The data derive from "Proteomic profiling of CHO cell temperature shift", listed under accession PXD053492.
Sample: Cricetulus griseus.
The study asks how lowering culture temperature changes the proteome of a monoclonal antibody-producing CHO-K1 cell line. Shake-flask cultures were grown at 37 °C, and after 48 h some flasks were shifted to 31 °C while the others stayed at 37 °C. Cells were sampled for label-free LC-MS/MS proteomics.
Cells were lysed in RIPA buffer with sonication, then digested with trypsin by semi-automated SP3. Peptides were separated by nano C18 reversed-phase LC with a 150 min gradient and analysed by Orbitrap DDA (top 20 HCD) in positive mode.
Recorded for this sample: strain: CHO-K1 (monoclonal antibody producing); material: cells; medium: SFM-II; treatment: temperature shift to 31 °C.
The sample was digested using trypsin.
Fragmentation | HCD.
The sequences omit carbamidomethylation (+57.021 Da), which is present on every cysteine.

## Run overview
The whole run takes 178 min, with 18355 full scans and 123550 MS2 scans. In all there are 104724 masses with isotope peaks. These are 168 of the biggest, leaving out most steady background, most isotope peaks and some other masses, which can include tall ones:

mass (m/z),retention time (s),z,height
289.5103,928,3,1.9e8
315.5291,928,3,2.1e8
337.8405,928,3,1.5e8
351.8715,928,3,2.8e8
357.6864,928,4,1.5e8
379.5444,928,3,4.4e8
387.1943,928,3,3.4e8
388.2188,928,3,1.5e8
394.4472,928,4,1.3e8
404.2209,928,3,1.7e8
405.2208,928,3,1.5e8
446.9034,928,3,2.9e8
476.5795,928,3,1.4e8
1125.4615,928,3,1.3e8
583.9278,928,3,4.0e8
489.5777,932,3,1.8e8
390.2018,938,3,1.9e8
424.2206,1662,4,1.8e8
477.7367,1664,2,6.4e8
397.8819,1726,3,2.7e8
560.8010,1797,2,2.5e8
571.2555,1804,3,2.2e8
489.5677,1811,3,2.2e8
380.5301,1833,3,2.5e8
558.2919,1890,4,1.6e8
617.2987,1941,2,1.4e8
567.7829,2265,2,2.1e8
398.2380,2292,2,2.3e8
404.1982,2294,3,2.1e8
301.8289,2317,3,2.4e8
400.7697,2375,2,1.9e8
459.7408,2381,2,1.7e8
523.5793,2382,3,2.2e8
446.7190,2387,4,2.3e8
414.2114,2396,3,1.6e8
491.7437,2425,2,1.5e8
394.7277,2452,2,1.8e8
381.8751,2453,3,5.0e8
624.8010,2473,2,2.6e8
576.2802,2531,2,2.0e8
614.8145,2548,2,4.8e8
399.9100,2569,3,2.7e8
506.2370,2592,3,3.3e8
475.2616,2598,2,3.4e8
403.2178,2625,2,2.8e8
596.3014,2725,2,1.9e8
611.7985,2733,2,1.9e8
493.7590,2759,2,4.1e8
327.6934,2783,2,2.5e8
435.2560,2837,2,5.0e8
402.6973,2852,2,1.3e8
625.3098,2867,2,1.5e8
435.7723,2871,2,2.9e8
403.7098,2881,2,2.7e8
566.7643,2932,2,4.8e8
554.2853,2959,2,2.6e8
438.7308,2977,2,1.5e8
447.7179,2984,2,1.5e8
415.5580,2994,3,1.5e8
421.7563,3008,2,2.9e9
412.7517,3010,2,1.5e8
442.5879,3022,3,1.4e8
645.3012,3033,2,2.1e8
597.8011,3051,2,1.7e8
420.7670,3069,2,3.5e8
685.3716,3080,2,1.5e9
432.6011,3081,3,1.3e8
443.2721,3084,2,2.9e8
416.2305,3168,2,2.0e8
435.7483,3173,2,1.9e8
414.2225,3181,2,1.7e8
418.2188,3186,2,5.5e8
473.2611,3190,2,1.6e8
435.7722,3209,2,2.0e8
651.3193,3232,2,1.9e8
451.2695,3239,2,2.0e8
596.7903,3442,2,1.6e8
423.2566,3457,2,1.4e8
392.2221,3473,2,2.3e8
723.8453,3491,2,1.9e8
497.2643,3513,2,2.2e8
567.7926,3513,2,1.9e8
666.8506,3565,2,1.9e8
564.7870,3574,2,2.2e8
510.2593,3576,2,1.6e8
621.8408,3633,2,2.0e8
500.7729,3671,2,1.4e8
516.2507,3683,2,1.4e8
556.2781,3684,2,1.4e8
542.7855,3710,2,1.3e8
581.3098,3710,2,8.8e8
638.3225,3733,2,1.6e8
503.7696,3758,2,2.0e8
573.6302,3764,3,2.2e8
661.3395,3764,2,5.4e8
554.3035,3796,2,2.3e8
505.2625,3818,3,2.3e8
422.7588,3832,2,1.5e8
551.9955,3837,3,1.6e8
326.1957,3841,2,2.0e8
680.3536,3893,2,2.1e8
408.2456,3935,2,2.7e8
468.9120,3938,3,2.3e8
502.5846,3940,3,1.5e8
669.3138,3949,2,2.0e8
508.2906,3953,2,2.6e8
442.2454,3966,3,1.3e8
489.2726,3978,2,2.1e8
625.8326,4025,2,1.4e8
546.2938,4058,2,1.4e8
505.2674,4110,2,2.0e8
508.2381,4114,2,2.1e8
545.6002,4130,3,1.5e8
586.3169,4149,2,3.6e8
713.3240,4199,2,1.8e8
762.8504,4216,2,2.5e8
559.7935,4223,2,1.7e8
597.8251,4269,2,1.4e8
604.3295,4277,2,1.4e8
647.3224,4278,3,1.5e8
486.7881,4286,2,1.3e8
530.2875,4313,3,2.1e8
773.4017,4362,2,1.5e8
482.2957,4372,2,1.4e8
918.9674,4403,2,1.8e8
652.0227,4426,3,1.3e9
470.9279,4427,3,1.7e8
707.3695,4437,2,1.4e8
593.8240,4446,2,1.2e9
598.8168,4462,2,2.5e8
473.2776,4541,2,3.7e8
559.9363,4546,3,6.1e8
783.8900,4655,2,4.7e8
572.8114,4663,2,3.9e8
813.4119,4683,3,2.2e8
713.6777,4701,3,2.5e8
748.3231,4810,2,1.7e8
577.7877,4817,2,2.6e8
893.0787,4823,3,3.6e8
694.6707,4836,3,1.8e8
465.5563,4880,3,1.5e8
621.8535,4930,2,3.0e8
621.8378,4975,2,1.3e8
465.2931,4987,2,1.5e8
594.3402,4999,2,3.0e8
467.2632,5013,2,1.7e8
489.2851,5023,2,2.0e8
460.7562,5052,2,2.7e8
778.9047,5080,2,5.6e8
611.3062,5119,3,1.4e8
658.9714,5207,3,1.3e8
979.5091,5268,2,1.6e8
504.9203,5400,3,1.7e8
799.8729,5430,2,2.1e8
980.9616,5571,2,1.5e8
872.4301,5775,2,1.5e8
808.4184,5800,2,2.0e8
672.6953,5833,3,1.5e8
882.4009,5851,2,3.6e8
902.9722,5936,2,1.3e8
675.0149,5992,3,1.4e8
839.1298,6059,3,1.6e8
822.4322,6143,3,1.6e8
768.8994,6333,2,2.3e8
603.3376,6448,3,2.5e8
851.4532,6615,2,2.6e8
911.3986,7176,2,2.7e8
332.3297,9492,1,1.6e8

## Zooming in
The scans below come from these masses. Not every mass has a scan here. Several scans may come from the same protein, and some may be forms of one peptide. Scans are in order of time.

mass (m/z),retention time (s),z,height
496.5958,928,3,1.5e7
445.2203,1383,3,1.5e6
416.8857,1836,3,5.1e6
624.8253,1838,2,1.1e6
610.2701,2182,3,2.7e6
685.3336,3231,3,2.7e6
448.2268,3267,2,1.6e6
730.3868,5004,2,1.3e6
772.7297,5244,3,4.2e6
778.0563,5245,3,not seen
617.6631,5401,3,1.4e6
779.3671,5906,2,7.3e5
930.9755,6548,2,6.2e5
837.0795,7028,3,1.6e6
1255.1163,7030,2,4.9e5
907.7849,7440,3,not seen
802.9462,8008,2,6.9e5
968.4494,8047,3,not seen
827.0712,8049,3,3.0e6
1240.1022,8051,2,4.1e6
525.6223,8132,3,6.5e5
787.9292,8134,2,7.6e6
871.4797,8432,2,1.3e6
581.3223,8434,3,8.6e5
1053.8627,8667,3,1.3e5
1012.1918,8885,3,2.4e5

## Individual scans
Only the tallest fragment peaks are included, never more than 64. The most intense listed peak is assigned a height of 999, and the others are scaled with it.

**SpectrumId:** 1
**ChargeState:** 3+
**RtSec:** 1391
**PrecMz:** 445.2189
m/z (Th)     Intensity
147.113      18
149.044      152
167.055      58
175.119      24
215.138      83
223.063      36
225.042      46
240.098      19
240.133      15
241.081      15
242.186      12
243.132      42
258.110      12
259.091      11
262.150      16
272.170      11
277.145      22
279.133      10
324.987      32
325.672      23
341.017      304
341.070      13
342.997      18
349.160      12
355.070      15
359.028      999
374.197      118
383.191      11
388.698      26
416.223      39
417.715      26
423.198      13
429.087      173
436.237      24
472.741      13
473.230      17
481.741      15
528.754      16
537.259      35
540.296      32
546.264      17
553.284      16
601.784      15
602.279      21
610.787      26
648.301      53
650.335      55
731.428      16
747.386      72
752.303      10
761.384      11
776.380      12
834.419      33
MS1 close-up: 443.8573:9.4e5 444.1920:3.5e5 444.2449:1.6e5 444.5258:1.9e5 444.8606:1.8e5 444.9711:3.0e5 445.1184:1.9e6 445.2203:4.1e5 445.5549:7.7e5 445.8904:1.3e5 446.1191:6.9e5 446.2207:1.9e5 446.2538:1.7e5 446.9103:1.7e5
Ranking:
* LEEQSPPHGSPR 0.99
Source protein: Evolutionarily conserved signaling intermediate in Toll pathway, mitochondrial (Ecsit, G3H694)
Annotated peaks:
ion	m/z
y1+	175.119
y2+	272.170
y4+	416.223
y5+	553.284
y5++	277.145
y6+	650.335
y6++	325.672
y7+	747.386
y7++	374.197
y8+	834.419
y8++	417.715
y9++	481.741
y10++	546.264
y11++	610.787
b2+	243.132
y9-H2O++	472.741
y9-NH3++	473.230
y10-H2O++	537.259
y11-H2O++	601.784
a2+	215.138

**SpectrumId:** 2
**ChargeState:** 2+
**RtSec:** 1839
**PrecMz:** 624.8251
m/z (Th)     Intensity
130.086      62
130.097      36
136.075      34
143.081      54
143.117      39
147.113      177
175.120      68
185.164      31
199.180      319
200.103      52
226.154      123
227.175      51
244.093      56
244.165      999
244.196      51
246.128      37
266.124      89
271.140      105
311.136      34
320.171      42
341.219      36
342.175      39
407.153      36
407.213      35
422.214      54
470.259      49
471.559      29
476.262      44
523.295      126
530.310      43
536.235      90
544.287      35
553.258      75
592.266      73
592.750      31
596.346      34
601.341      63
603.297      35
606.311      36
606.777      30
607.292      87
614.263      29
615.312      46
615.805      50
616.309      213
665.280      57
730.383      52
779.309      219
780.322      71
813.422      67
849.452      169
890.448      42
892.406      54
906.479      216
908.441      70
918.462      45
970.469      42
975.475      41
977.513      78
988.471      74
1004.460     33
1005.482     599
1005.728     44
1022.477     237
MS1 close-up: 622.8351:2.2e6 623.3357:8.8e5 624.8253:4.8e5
Ranking:
* LINEYKEDPK 0.99
Source protein: Proteasome adapter and scaffold protein ECM29 (Ecpas, A0A8C2MRC7)
Annotated peaks:
ion	m/z
y1+	147.113
y2+	244.165
y7+	908.441
y8+	1022.477
b2+	227.175
b3+	341.219
b4+	470.259
b7+	890.448
b8+	1005.482
y1-NH3+	130.086
y2-H2O+	226.154
y8-H2O+	1004.460
b5-H2O+	615.312
b8-NH3+	988.471
a2+	199.180
precursor-NH3++	616.309
int. NE	244.093
int. NEY	407.153
int. YKED	536.235
imm Y	136.075

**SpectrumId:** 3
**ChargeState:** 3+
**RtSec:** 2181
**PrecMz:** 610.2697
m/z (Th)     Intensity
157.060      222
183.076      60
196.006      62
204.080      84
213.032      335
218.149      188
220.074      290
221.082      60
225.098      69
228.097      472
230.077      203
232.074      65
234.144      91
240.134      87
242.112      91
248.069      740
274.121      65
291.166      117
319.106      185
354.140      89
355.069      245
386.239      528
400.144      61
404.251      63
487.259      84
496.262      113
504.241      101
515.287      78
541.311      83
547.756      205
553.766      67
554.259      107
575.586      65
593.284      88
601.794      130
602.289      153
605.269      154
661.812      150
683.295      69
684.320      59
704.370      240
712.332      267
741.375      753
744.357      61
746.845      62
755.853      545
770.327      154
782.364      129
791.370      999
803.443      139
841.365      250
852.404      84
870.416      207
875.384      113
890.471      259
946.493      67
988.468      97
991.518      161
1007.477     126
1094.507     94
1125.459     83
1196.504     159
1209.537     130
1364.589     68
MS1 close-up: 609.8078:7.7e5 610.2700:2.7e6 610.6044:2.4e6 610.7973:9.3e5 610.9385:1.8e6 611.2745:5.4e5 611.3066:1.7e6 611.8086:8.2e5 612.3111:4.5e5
Ranking:
* SCASTLDSHEPEEPAAK 0.99
Source protein: tRNA (adenine(58)-N(1))-methyltransferase non-catalytic subunit TRM6 (Trmt6, G3GSC9)
Annotated peaks:
ion	m/z
y2+	218.149
y4+	386.239
y5+	515.287
y7+	741.375
y8+	870.416
y9+	1007.477
y9++	504.241
y10+	1094.507
y10++	547.756
y11+	1209.537
y11++	605.269
y12++	661.812
y13++	712.332
y14++	755.853
y15++	791.370
b2+	248.069
b3+	319.106
y8-H2O+	852.404
y14-H2O++	746.845
y15-H2O++	782.364
a2+	220.074
int. CA-CO	204.080
int. SH	225.098
int. CA	232.074
int. PAA	240.134
int. SHE	354.140
Apparently also in the isolation window: DNTSVYHISGK [z=2] - b2+ 230.077, y3+ 291.166, y4+ 404.251, y5+ 541.311, y6+ 704.370, y7+ 803.443, y8+ 890.471, y9+ 991.518

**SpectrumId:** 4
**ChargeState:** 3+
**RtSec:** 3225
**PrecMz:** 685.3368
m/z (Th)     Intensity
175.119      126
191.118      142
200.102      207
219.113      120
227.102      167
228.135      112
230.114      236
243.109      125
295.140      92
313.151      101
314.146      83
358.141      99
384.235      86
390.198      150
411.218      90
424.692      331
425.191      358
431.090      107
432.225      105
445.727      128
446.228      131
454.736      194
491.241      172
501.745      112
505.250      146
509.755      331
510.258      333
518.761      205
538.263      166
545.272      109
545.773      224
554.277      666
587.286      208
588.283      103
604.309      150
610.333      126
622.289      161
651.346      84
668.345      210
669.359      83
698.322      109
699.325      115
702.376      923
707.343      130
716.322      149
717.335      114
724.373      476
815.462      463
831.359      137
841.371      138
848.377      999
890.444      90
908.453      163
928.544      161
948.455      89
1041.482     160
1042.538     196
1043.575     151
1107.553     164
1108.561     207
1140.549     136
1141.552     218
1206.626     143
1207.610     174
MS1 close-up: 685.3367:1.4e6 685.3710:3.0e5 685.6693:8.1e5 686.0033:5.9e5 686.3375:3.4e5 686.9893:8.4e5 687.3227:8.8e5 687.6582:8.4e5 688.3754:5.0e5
Ranking:
* QRVPENPSQAVPEMTKEN 0.99
Source protein: Small ribosomal subunit protein uS15m (Mrps15, A0A9J7GMX5)
Annotated peaks:
ion	m/z
y3+	390.198
y4+	491.241
y5+	622.289
y7+	848.377
y7++	424.692
y9++	509.755
b3+	384.235
b5+	610.333
b6+	724.373
b7++	411.218
b8+	908.453
b8++	454.736
b9++	518.761
b10+	1107.553
b10++	554.277
b11+	1206.626
y7-NH3+	831.359
b6-NH3+	707.343
b8-H2O+	890.444
b8-H2O++	445.727
b8-NH3++	446.228
b9-NH3++	510.258
b10-H2O++	545.272
b10-NH3++	545.773
int. PE	227.102
int. PSQ-H2O	295.140
int. PSQ	313.151
int. PEM	358.141
int. PEMTK	587.286
y7++ iso1	425.191
b10+ iso1	1108.561
Apparently also in the isolation window: GAAQNIIPASTGAAK [z=2] - b3+ 200.102, y8+ 702.376, y9+ 815.462, y10+ 928.544

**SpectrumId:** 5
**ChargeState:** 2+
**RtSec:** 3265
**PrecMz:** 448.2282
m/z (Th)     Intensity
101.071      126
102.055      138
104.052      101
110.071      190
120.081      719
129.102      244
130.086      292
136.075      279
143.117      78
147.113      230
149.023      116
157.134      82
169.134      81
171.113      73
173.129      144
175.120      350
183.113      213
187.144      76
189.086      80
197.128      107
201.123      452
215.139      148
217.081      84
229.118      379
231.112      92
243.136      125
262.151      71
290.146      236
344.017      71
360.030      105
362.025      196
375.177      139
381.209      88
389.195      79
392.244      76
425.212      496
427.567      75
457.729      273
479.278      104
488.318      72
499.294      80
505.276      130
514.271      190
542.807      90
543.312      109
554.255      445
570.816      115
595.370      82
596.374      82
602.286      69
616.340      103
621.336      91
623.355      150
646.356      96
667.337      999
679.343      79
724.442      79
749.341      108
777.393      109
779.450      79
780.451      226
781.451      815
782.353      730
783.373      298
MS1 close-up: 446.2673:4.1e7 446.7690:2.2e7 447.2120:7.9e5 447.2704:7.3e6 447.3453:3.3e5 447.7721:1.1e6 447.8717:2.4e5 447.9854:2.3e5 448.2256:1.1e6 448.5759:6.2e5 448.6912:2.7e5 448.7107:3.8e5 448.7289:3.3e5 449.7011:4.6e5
Ranking:
* LDLEYSR 0.99
Source protein: Evolutionarily conserved signaling intermediate in Toll pathway, mitochondrial (Ecsit, G3H694)
Annotated peaks:
ion	m/z
y1+	175.120
y2+	262.151
y3+	425.212
y4+	554.255
y5+	667.337
y6+	782.353
b2+	229.118
a2+	201.123
imm E	102.055
imm Y	136.075

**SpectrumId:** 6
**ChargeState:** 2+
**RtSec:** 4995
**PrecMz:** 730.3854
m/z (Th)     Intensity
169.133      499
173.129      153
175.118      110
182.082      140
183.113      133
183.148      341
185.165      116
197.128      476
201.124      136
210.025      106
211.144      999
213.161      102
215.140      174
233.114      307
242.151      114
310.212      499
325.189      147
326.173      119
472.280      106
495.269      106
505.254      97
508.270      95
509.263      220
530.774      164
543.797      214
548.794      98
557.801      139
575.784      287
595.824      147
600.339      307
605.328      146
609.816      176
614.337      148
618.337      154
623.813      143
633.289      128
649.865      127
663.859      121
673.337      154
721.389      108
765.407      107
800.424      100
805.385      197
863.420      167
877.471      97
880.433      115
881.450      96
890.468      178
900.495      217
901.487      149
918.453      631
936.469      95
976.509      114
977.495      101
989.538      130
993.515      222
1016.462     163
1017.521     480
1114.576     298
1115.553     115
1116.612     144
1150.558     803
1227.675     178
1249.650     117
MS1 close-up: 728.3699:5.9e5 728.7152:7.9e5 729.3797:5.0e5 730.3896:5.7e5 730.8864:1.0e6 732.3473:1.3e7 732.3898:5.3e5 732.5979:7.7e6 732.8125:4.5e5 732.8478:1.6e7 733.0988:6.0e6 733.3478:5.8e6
Ranking:
* IPVPEDKYTALVD 0.45
Source protein: ATP synthase peripheral stalk subunit d, mitochondrial (Atp5pd, G3GTF9), if the peptide is right
Annotated peaks:
ion	m/z
y2+	233.114
y10+	1150.558
y10++	575.784
y11+	1249.650
b2+	211.144
b3+	310.212
b10+	1114.576
b10++	557.801
b11+	1227.675
b11++	614.337
b12++	663.859
b10-H2O++	548.794
b11-H2O++	605.328
a2+	183.148
precursor-H2O++	721.389
int. VPE	326.173
int. PEDKY	633.289

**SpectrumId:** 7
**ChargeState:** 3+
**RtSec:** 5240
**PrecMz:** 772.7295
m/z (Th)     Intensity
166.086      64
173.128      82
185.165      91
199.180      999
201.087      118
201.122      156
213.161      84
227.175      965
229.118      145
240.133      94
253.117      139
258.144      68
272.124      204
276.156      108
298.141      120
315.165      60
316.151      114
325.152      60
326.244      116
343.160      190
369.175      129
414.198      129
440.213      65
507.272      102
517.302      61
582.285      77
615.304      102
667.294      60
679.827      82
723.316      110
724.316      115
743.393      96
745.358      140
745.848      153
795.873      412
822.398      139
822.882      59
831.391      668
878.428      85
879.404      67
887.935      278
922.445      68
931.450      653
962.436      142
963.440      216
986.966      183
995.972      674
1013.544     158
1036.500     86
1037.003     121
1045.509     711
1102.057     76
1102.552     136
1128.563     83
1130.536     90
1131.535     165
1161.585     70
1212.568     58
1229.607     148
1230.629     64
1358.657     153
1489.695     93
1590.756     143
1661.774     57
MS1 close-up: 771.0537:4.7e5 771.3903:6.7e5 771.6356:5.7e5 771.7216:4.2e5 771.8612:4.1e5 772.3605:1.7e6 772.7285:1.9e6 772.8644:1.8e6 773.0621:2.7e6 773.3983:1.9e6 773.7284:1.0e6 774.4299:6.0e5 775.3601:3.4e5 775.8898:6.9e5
Ranking:
* LLVESLATMETDNRPELQEK 0.99
Source protein: Proteasome adapter and scaffold protein ECM29 (Ecpas, A0A8C2MRC7)
Annotated peaks:
ion	m/z
y2+	276.156
y4+	517.302
y6+	743.393
y8+	1013.544
y8++	507.272
y9+	1128.563
y10+	1229.607
y10++	615.304
y11+	1358.657
y11++	679.827
y12+	1489.695
y12++	745.358
y13+	1590.756
y13++	795.873
y14+	1661.774
y14++	831.391
y15++	887.935
y16++	931.450
y17++	995.972
y18++	1045.509
y19++	1102.057
b2+	227.175
b3+	326.244
y2-H2O+	258.144
y5-NH3++	315.165
y10-NH3+	1212.568
y14-H2O++	822.398
y14-NH3++	822.882
y16-H2O++	922.445
y17-H2O++	986.966
y18-H2O++	1036.500
y18-NH3++	1037.003
a2+	199.180
int. SL-CO	173.128
int. LV-CO	185.165
int. SL	201.122
int. LV	213.161
int. VE	229.118
int. VES-H2O	298.141
int. VES	316.151
y19++ iso1	1102.552

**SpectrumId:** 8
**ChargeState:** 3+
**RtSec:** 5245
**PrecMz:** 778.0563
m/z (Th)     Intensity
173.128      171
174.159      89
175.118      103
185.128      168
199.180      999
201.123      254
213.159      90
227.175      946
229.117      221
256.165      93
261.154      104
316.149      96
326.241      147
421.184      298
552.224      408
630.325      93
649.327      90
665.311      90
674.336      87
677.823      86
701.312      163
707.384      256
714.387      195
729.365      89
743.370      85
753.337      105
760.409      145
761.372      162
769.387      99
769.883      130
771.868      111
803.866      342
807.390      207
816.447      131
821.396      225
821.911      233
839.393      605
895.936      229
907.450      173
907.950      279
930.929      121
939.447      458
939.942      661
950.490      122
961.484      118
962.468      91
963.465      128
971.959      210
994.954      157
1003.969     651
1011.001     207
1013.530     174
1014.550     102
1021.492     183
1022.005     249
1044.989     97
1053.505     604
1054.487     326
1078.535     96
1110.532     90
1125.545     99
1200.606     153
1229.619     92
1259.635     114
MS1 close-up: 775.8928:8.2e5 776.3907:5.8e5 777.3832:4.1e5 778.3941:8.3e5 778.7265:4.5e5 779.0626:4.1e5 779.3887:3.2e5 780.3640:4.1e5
Compared with scan 7, the neutral mass is about 15.98 Da heavier. Shared peaks include that scan's b2+, b3+, y8+ and y10+. Shifted by that mass, divided by the ion's charge: that scan's y12++ to 753.337, y13++ to 803.866, y14++ to 839.393, y15++ to 895.936, y16++ to 939.447.
Ranking:
* LLVESLATM[Oxidation]ETDNRPELQEK 0.90
Source protein: Proteasome adapter and scaffold protein ECM29 (Ecpas, A0A8C2MRC7)
Annotated peaks:
ion	m/z
y8+	1013.530
y10+	1229.619
y12++	753.337
y13++	803.866
y14++	839.393
y15++	895.936
y16++	939.447
y17++	1003.969
y18++	1053.505
b2+	227.175
b3+	326.241
y9-H2O+	1110.532
y13-CH4SO++	771.868
y14-CH4SO++	807.390
y16-CH4SO++	907.450
y16-NH3++	930.929
y17-H2O++	994.954
y18-NH3++	1044.989
a2+	199.180
int. SL-CO	173.128
int. LA	185.128
int. SL	201.123
int. LV	213.159
int. VE	229.117
int. VES	316.149
y16-CH4SO++ iso1	907.950
y16++ iso1	939.942

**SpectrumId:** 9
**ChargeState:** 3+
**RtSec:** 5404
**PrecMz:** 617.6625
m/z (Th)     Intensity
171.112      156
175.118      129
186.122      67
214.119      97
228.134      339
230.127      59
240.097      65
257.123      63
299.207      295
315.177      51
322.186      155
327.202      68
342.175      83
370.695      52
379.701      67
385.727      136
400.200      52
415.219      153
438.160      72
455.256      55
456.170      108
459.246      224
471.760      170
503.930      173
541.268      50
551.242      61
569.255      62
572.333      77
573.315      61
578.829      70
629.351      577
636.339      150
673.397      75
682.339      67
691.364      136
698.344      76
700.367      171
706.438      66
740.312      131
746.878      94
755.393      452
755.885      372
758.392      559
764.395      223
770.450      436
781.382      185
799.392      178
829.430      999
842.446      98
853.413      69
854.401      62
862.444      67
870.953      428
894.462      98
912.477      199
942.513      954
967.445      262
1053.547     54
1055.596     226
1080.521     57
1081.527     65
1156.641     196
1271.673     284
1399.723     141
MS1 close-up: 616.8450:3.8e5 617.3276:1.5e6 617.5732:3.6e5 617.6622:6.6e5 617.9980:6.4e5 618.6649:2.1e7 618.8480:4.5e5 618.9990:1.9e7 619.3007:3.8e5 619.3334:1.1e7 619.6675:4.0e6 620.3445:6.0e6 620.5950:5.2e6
Ranking:
* [Carbamyl]-AERPEDLNLPNAVITR 0.30
Source protein: DNA polymerase epsilon subunit 3 (Pole3, A0A3L7I795), if the peptide is right
Annotated peaks:
ion	m/z
y1+	175.118
y6+	673.397
y7+	770.450
y7++	385.727
b3+	400.200
b7+	854.401
b9+	1081.527
b9++	541.268
b12++	682.339
y3-H2O++	186.122

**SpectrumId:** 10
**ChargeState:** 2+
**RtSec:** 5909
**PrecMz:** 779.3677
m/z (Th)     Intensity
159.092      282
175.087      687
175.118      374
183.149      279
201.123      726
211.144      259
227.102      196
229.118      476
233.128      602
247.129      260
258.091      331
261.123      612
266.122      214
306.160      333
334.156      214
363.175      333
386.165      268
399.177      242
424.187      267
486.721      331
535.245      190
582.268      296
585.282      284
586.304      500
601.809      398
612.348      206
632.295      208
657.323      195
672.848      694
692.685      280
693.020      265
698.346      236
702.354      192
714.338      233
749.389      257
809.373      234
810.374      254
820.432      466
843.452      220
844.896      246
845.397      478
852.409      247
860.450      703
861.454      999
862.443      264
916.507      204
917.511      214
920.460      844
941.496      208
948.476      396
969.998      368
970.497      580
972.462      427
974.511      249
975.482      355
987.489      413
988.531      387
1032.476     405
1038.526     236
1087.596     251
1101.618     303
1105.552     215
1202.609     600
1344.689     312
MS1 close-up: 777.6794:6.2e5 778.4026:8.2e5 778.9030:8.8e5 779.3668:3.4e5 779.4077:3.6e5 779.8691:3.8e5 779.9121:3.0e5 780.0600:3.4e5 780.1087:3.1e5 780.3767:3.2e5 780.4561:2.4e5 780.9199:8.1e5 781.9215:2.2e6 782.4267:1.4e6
Ranking:
* YPYWPHQPIEDL 0.99
Source protein: ATP synthase peripheral stalk subunit d, mitochondrial (Atp5pd, G3GTF9)
Annotated peaks:
ion	m/z
y2+	247.129
y5+	586.304
y8+	948.476
b2+	261.123
b3+	424.187
b7++	486.721
b8++	535.245
y2-H2O+	229.118
a2+	233.128
imm W	159.092

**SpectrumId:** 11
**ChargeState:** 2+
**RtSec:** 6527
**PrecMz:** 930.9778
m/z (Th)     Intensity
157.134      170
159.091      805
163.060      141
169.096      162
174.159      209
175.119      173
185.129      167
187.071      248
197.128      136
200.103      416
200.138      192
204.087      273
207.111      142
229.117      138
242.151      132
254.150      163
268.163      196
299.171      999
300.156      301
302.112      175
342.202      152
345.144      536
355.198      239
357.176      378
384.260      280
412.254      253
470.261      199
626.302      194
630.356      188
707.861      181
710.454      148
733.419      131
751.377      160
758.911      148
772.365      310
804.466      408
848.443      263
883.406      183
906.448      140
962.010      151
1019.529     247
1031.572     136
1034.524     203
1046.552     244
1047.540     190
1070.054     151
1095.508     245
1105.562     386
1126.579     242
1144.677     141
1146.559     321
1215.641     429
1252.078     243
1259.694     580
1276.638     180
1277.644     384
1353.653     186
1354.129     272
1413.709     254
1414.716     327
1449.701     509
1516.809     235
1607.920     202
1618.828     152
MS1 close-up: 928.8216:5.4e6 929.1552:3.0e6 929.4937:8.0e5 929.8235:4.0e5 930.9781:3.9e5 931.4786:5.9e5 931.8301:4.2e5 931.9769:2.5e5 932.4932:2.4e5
Ranking:
* LANLPEKPPAIDWAYY 0.99
Source protein: ATP synthase peripheral stalk subunit d, mitochondrial (Atp5pd, G3GTF9)
Annotated peaks:
ion	m/z
y2+	345.144
y9+	1095.508
y12+	1449.701
b2+	185.129
b3+	299.171
b4+	412.254
b10+	1031.572
b11+	1144.677
b12+	1259.694
b12++	630.356
b14+	1516.809
b14++	758.911
y7-H2O+	883.406
a2+	157.134
a4+	384.260
int. AID	300.156
int. PEK	355.198
imm W	159.091

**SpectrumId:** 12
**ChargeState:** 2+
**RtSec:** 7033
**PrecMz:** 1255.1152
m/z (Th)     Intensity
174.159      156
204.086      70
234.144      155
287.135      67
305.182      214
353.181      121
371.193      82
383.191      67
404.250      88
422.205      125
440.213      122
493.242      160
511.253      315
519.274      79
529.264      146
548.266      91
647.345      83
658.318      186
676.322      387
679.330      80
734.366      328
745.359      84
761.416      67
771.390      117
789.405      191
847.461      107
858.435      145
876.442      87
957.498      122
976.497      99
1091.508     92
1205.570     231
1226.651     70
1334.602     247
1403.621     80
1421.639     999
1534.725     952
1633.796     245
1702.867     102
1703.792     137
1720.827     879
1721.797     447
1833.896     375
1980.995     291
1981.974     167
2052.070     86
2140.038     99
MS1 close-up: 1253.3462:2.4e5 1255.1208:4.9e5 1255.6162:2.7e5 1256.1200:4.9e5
Ranking:
* EIQSAFISVLSENDELSQDVASK 0.99
Source protein: Proteasome adapter and scaffold protein ECM29 (Ecpas, A0A8C2MRC7)
Annotated peaks:
ion	m/z
y2+	234.144
y3+	305.182
y4+	404.250
y5+	519.274
y6+	647.345
y7+	734.366
y8+	847.461
y9+	976.497
y10+	1091.508
y11+	1205.570
y12+	1334.602
y13+	1421.639
y14+	1534.725
y15+	1633.796
y16+	1720.827
y17+	1833.896
y18+	1980.995
b3+	371.193
b5+	529.264
b6+	676.322
b7+	789.405
b8+	876.442
y13-H2O+	1403.621
y16-NH3+	1703.792
b3-H2O+	353.181
b4-H2O+	440.213
b5-H2O+	511.253
b6-H2O+	658.318
b7-H2O+	771.390
b8-H2O+	858.435
b9-H2O+	957.498
a7+	761.416
int. QSA	287.135

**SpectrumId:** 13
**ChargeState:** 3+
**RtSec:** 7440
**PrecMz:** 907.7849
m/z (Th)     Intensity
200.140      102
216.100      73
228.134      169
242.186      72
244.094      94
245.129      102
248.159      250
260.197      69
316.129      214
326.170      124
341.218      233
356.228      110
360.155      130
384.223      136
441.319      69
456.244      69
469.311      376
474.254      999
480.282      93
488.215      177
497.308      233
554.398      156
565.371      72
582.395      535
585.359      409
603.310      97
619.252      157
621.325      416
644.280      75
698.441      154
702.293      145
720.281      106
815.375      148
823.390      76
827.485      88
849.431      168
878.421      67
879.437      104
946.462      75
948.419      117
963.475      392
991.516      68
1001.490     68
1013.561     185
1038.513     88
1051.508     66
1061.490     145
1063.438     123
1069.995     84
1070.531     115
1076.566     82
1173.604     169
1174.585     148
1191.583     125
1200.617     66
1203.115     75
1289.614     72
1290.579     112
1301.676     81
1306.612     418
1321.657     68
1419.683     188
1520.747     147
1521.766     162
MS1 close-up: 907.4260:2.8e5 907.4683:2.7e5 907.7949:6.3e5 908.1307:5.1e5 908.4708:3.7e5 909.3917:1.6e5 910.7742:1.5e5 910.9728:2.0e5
Ranking:
* IKNIIPFDQMTIDDLNEVFPETK isolated at M+1 0.70
* IKNIIPFDQ[Deamidated]MTIDDLNEVFPETK 0.20
The 1 Da shift has two readings: isotope or deamidation.
Source protein: ATP synthase peripheral stalk subunit d, mitochondrial (Atp5pd, G3GTF9)
Annotated peaks for the first candidate:
ion	m/z
y2+	248.159
y4+	474.254
y5+	621.325
y7+	849.431
y8+	963.475
y9+	1076.566
y10+	1191.583
y11+	1306.612
y12+	1419.683
y13+	1520.747
y18++	1069.995
b2+	242.186
b3+	356.228
b4+	469.311
b5+	582.395
b11+	1301.676
y4-H2O+	456.244
y5-H2O+	603.310
y18-NH3++	1061.490
b5-NH3+	565.371
a4+	441.319
a5+	554.398
int. NI-CO	200.140
int. NI	228.134
int. DQ	244.094
int. PF	245.129
int. NII	341.218
int. PFD	360.155
int. PFDQ	488.215
int. PFDQM	619.252

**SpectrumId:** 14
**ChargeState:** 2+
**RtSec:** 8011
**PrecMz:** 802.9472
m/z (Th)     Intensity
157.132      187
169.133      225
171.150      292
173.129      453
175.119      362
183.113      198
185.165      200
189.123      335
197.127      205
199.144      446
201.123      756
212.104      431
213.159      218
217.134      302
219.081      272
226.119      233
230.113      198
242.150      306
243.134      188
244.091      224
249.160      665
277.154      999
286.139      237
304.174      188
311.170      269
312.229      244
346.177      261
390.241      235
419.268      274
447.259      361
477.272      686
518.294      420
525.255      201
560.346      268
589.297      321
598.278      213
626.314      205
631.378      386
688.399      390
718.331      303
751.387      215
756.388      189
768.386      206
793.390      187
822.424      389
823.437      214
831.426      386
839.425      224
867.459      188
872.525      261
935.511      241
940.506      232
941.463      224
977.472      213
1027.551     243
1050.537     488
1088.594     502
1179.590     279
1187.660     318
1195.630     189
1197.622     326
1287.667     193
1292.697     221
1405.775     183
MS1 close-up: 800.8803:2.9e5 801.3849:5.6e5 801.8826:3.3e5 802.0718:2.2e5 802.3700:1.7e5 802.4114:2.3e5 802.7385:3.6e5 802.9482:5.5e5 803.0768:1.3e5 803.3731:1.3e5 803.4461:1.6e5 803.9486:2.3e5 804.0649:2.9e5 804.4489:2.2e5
Ranking:
* LYIGLAGLATDVQTVA 0.99
Source protein: Proteasome subunit beta (Psmb3, A0A3L7HBQ0)
Annotated peaks:
ion	m/z
y2+	189.123
b2+	277.154
b3+	390.241
b4+	447.259
b5+	560.346
b6+	631.378
b7+	688.399
b9+	872.525
b11+	1088.594
b12+	1187.660
y11-H2O+	1027.551
a2+	249.160
int. GLA	242.150

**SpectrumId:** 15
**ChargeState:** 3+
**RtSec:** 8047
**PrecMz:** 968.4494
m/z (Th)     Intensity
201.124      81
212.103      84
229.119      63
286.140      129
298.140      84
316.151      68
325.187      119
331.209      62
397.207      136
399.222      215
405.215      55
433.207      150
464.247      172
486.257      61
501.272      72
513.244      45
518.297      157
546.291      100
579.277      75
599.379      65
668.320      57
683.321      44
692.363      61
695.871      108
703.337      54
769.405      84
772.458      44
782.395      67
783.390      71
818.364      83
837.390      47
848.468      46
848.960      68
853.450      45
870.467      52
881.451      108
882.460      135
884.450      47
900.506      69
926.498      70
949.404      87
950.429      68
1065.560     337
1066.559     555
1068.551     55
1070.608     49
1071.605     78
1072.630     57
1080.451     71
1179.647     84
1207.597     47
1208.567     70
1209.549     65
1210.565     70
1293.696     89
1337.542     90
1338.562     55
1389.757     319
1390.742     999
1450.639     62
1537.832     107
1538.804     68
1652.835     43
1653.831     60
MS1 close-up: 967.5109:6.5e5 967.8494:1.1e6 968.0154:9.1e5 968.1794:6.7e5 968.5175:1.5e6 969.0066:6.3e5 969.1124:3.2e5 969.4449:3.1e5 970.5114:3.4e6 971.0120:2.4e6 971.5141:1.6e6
Ranking:
* DISVAPLNADDQTLLEQMMDQEDGVR 0.90
Source protein: Solute carrier family 53 member 1 (XPR1, Q9QZ70)
Annotated peaks:
ion	m/z
y3+	331.209
y6+	703.337
y7+	818.364
y8+	949.404
y9+	1080.451
y11+	1337.542
y12+	1450.639
y21++	1209.549
b2+	229.119
b3+	316.151
b5+	486.257
b3-H2O+	298.140
b4-H2O+	397.207
a2+	201.124
Apparently also in the isolation window: MHISDVVVPDLPGLEDLGIEATPLELK [z=3] - y5+ 599.379, b6+ 683.321, b8+ 881.451, y8+ 900.506, y10+ 1070.608

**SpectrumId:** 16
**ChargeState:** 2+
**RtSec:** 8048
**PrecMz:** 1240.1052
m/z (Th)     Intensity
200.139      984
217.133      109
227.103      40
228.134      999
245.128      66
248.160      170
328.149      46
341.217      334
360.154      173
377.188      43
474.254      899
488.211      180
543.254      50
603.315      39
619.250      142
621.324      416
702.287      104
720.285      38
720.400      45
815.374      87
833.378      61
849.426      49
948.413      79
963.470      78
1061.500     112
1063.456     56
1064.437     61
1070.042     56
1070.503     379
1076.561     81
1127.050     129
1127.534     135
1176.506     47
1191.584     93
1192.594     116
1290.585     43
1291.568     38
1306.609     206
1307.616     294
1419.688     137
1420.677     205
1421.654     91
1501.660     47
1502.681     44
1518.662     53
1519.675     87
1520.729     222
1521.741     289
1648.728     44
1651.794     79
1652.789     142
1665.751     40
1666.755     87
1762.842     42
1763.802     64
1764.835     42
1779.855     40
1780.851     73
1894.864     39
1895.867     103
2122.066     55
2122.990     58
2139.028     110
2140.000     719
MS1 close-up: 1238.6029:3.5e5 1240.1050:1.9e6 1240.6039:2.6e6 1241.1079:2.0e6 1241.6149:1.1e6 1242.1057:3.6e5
Ranking:
* NIIPFDQMTIDDLNEVFPETK 0.99
Source protein: ATP synthase peripheral stalk subunit d, mitochondrial (Atp5pd, G3GTF9)
Annotated peaks:
ion	m/z
y2+	248.160
y4+	474.254
y5+	621.324
y6+	720.400
y7+	849.426
y8+	963.470
y9+	1076.561
y10+	1191.584
y11+	1306.609
y12+	1419.688
y13+	1520.729
y14+	1651.794
y15+	1779.855
y16+	1894.864
b2+	228.134
b3+	341.217
y5-H2O+	603.315
y15-NH3+	1762.842
y18-NH3++	1061.500
a2+	200.139
int. PF-CO	217.133
int. PE	227.103
int. PF	245.128
int. PET	328.149
int. PFD	360.154
int. PFDQ	488.211
int. PFDQM	619.250
y10+ iso1	1192.594
y11+ iso1	1307.616
y13+ iso1	1521.741
y14+ iso1	1652.789
y15+ iso1	1780.851

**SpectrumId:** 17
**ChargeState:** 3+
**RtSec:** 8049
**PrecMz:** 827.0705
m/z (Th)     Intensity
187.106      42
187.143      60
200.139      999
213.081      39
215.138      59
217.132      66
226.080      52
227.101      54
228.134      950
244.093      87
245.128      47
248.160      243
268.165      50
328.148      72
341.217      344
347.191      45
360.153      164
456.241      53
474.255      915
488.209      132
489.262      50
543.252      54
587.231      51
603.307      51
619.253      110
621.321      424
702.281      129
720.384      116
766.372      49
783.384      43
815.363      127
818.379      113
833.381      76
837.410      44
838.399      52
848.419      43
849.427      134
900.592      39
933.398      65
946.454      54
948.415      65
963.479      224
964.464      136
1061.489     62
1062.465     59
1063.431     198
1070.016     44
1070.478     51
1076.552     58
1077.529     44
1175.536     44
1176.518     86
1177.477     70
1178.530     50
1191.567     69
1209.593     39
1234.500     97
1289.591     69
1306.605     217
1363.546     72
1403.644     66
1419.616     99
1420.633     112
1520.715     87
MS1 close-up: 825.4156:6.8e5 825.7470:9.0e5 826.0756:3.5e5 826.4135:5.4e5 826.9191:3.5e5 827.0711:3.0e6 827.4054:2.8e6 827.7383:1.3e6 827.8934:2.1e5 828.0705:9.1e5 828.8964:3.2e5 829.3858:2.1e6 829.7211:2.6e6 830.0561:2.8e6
Same neutral mass as scan 16, at another charge and at about the same time. Recurring here: scan 16's y4+, y5+, y6+, y7+, y8+, y9+, y10+ and y11+.
Ranking:
* NIIPFDQMTIDDLNEVFPETK 0.99
Source protein: ATP synthase peripheral stalk subunit d, mitochondrial (Atp5pd, G3GTF9)
Annotated peaks:
ion	m/z
y2+	248.160
y4+	474.255
y5+	621.321
y6+	720.384
y7+	849.427
y8+	963.479
y9+	1076.552
y10+	1191.567
y11+	1306.605
y18++	1070.016
b2+	228.134
b3+	341.217
b12+	1403.644
y4-H2O+	456.241
y5-H2O+	603.307
y8-NH3+	946.454
y11-NH3+	1289.591
y18-NH3++	1061.489
a2+	200.139
int. TI-CO	187.143
int. TI	215.138
int. PF-CO	217.132
int. PE	227.101
int. DQ	244.093
int. PF	245.128
int. PET	328.148
int. PFD	360.153
int. PFDQ	488.209
int. PFDQM	619.253

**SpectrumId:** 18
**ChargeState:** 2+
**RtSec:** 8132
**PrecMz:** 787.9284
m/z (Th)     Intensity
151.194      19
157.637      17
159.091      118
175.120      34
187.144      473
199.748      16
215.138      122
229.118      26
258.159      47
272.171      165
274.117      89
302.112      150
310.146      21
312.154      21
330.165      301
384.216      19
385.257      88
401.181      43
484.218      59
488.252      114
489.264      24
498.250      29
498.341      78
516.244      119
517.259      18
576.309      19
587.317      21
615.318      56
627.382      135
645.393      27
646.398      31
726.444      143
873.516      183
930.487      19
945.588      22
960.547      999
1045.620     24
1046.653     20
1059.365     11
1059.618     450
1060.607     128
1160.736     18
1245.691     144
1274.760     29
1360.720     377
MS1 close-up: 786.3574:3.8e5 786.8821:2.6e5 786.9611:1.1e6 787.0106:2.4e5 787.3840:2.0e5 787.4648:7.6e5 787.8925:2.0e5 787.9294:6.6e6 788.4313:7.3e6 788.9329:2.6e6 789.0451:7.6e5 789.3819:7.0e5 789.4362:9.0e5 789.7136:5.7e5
Ranking:
* TIDWVSFVEIIPR 0.99
Source protein: ATP synthase peripheral stalk subunit d, mitochondrial (Atp5pd, G3GTF9)
Annotated peaks:
ion	m/z
y1+	175.120
y2+	272.171
y3+	385.257
y4+	498.341
y5+	627.382
y6+	726.444
y7+	873.516
y8+	960.547
y9+	1059.618
y10+	1245.691
y11+	1360.720
b2+	215.138
b3+	330.165
b4+	516.244
b5+	615.318
b3-H2O+	312.154
a2+	187.144
a4+	488.252
a5+	587.317
int. ID	229.118
int. DW-CO	274.117
int. DW	302.112
int. DWV	401.181
imm W	159.091

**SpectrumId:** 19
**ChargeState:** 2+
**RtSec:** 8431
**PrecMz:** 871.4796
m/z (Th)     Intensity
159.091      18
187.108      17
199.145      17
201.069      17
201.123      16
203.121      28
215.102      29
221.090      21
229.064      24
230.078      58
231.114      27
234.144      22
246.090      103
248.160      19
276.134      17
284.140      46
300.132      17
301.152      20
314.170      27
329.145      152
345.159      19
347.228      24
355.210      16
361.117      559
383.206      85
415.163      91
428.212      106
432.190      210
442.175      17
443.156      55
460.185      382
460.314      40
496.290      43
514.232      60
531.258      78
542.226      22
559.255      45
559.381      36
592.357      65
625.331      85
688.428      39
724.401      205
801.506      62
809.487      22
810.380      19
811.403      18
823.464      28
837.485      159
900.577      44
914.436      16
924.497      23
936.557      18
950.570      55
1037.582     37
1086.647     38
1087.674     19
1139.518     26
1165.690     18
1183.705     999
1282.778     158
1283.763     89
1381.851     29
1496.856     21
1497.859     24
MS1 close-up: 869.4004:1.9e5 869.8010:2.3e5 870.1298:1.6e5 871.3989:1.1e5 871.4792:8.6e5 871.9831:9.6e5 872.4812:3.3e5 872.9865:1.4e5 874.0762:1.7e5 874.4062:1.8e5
Ranking:
* MNDVVPWVLEVILSK 0.99
Source protein: Proteasome adapter and scaffold protein ECM29 (Ecpas, A0A8C2MRC7)
Annotated peaks:
ion	m/z
y2+	234.144
y3+	347.228
y4+	460.314
y5+	559.381
y6+	688.428
y7+	801.506
y8+	900.577
y9+	1086.647
y10+	1183.705
y10++	592.357
y11+	1282.778
y12+	1381.851
y13+	1496.856
b2+	246.090
b3+	361.117
b4+	460.185
b5+	559.255
y10-H2O+	1165.690
b2-NH3+	229.064
b4-H2O+	442.175
b4-NH3+	443.156
b5-NH3+	542.226
a4+	432.190
a5+	531.258
int. DV-CO	187.108
int. VV	199.145
int. LS	201.123
int. DV	215.102
int. ND	230.078
int. PW	284.140
int. DVV	314.170
int. NDV	329.145
int. VPW	383.206
int. NDVV	428.212
int. PWVL	496.290
int. PWVLE	625.331
int. PWVLEV	724.401
imm W	159.091
y13+ iso1	1497.859

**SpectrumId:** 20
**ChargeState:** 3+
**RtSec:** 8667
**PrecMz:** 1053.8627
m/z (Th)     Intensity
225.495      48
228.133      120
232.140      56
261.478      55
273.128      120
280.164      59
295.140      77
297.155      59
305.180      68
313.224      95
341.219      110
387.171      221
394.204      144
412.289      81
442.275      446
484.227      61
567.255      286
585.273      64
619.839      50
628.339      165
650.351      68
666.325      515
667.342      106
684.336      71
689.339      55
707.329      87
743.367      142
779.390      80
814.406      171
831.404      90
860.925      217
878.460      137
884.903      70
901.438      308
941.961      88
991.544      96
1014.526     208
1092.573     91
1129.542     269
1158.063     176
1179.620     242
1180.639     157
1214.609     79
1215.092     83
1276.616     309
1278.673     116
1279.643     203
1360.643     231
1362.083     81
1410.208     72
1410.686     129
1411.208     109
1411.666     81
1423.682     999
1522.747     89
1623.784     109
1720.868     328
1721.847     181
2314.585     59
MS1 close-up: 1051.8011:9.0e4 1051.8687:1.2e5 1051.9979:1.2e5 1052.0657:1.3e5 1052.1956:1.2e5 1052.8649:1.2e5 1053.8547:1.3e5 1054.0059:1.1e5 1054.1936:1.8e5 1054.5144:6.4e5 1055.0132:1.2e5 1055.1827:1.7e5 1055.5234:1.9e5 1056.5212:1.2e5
Ranking:
* GLGLVYELGSEQDQQELVSTLVETLMTGK plus a sodium ion in place of a proton (+21.982 Da), site not determined 0.40
Source protein: Proteasome adapter and scaffold protein ECM29 (Ecpas, A0A8C2MRC7), if the peptide is right
Annotated peaks:
ion	m/z
y3+	305.180
y6+	650.351
y7+	779.390
y8+	878.460
y9+	991.544
y11+	1179.620
y12+	1278.673
y20++	1129.542
y21++	1158.063
y22++	1214.609
y24++	1360.643
b3+	228.133
b4+	341.219
a4+	313.224

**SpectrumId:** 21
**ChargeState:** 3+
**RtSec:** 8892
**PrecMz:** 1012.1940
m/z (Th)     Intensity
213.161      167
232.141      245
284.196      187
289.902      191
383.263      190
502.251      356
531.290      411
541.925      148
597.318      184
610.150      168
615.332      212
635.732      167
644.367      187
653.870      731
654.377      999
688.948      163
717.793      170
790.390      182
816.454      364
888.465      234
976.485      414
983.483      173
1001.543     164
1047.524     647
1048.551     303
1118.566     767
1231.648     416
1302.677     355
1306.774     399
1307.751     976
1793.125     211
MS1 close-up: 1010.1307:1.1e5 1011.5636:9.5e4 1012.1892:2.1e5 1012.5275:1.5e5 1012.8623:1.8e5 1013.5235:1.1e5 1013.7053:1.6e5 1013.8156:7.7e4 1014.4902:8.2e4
Ranking:
* SATEIIGSFLDSTSPLLAIAACTALGEIGR 0.90
Source protein: Proteasome adapter and scaffold protein ECM29 (Ecpas, A0A8C2MRC7)
Annotated peaks:
ion	m/z
y2+	232.141
y5+	531.290
y6+	644.367
y8+	816.454
y9+	976.485
y10+	1047.524
y11+	1118.566
y12+	1231.648
y13+	1302.677
b5+	502.251
b6+	615.332
b6-H2O+	597.318
b10-H2O+	1001.543
int. IIG	284.196

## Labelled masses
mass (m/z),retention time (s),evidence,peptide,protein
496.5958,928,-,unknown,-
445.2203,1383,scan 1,LEEQSPPHGSPR,Ecsit
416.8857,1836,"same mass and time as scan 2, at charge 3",LINEYKEDPK,Ecpas
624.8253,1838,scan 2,LINEYKEDPK,Ecpas
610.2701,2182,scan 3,SCASTLDSHEPEEPAAK,Trmt6
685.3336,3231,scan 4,QRVPENPSQAVPEMTKEN,Mrps15
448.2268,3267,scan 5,LDLEYSR,Ecsit
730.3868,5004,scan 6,IPVPEDKYTALVD (only a guess),"Atp5pd, if the peptide is right"
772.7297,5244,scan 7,LLVESLATMETDNRPELQEK,Ecpas
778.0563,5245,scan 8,LLVESLATM[Oxidation]ETDNRPELQEK,Ecpas
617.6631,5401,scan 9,[Carbamyl]-AERPEDLNLPNAVITR (only a guess),"Pole3, if the peptide is right"
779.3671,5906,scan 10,YPYWPHQPIEDL,Atp5pd
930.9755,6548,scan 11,LANLPEKPPAIDWAYY,Atp5pd
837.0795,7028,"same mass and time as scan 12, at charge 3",EIQSAFISVLSENDELSQDVASK,Ecpas
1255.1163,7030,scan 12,EIQSAFISVLSENDELSQDVASK,Ecpas
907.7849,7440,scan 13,IKNIIPFDQMTIDDLNEVFPETK isolated at M+1 (uncertain),Atp5pd
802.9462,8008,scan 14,LYIGLAGLATDVQTVA,Psmb3
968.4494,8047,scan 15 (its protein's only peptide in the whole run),DISVAPLNADDQTLLEQMMDQEDGVR,XPR1 (rests on one peptide)
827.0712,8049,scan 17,NIIPFDQMTIDDLNEVFPETK,Atp5pd
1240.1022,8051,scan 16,NIIPFDQMTIDDLNEVFPETK,Atp5pd
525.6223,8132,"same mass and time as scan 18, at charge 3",TIDWVSFVEIIPR,Atp5pd
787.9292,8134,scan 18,TIDWVSFVEIIPR,Atp5pd
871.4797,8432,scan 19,MNDVVPWVLEVILSK,Ecpas
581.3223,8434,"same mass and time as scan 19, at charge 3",MNDVVPWVLEVILSK,Ecpas
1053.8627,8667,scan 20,GLGLVYELGSEQDQQELVSTLVETLMTGK + a sodium ion in place of a proton (+21.982 Da) (site open) (only a guess),"Ecpas, if the peptide is right"
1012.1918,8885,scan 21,SATEIIGSFLDSTSPLLAIAACTALGEIGR,Ecpas

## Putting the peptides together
- Scans 1 and 5: 2 peptides of Evolutionarily conserved signaling intermediate in Toll pathway, mitochondrial (Ecsit, G3H694). These scans cover residues 331-337 and 405-416 of its 430 residues.
- Scans 2, 7, 8, 12, 19 and 21: 5 peptides of Proteasome adapter and scaffold protein ECM29 (Ecpas, A0A8C2MRC7). These scans cover residues 399-408, 787-816, 929-943, 979-1001 and 1808-1827 of its 1839 residues. Scan 20 may belong here too.
- Scans 10, 11, 13, 16, 17 and 18: 5 peptides of ATP synthase peripheral stalk subunit d, mitochondrial (Atp5pd, G3GTF9). These scans cover residues 10-22, 42-57, 122-144 and 150-161 of its 161 residues. Scan 6 may belong here too.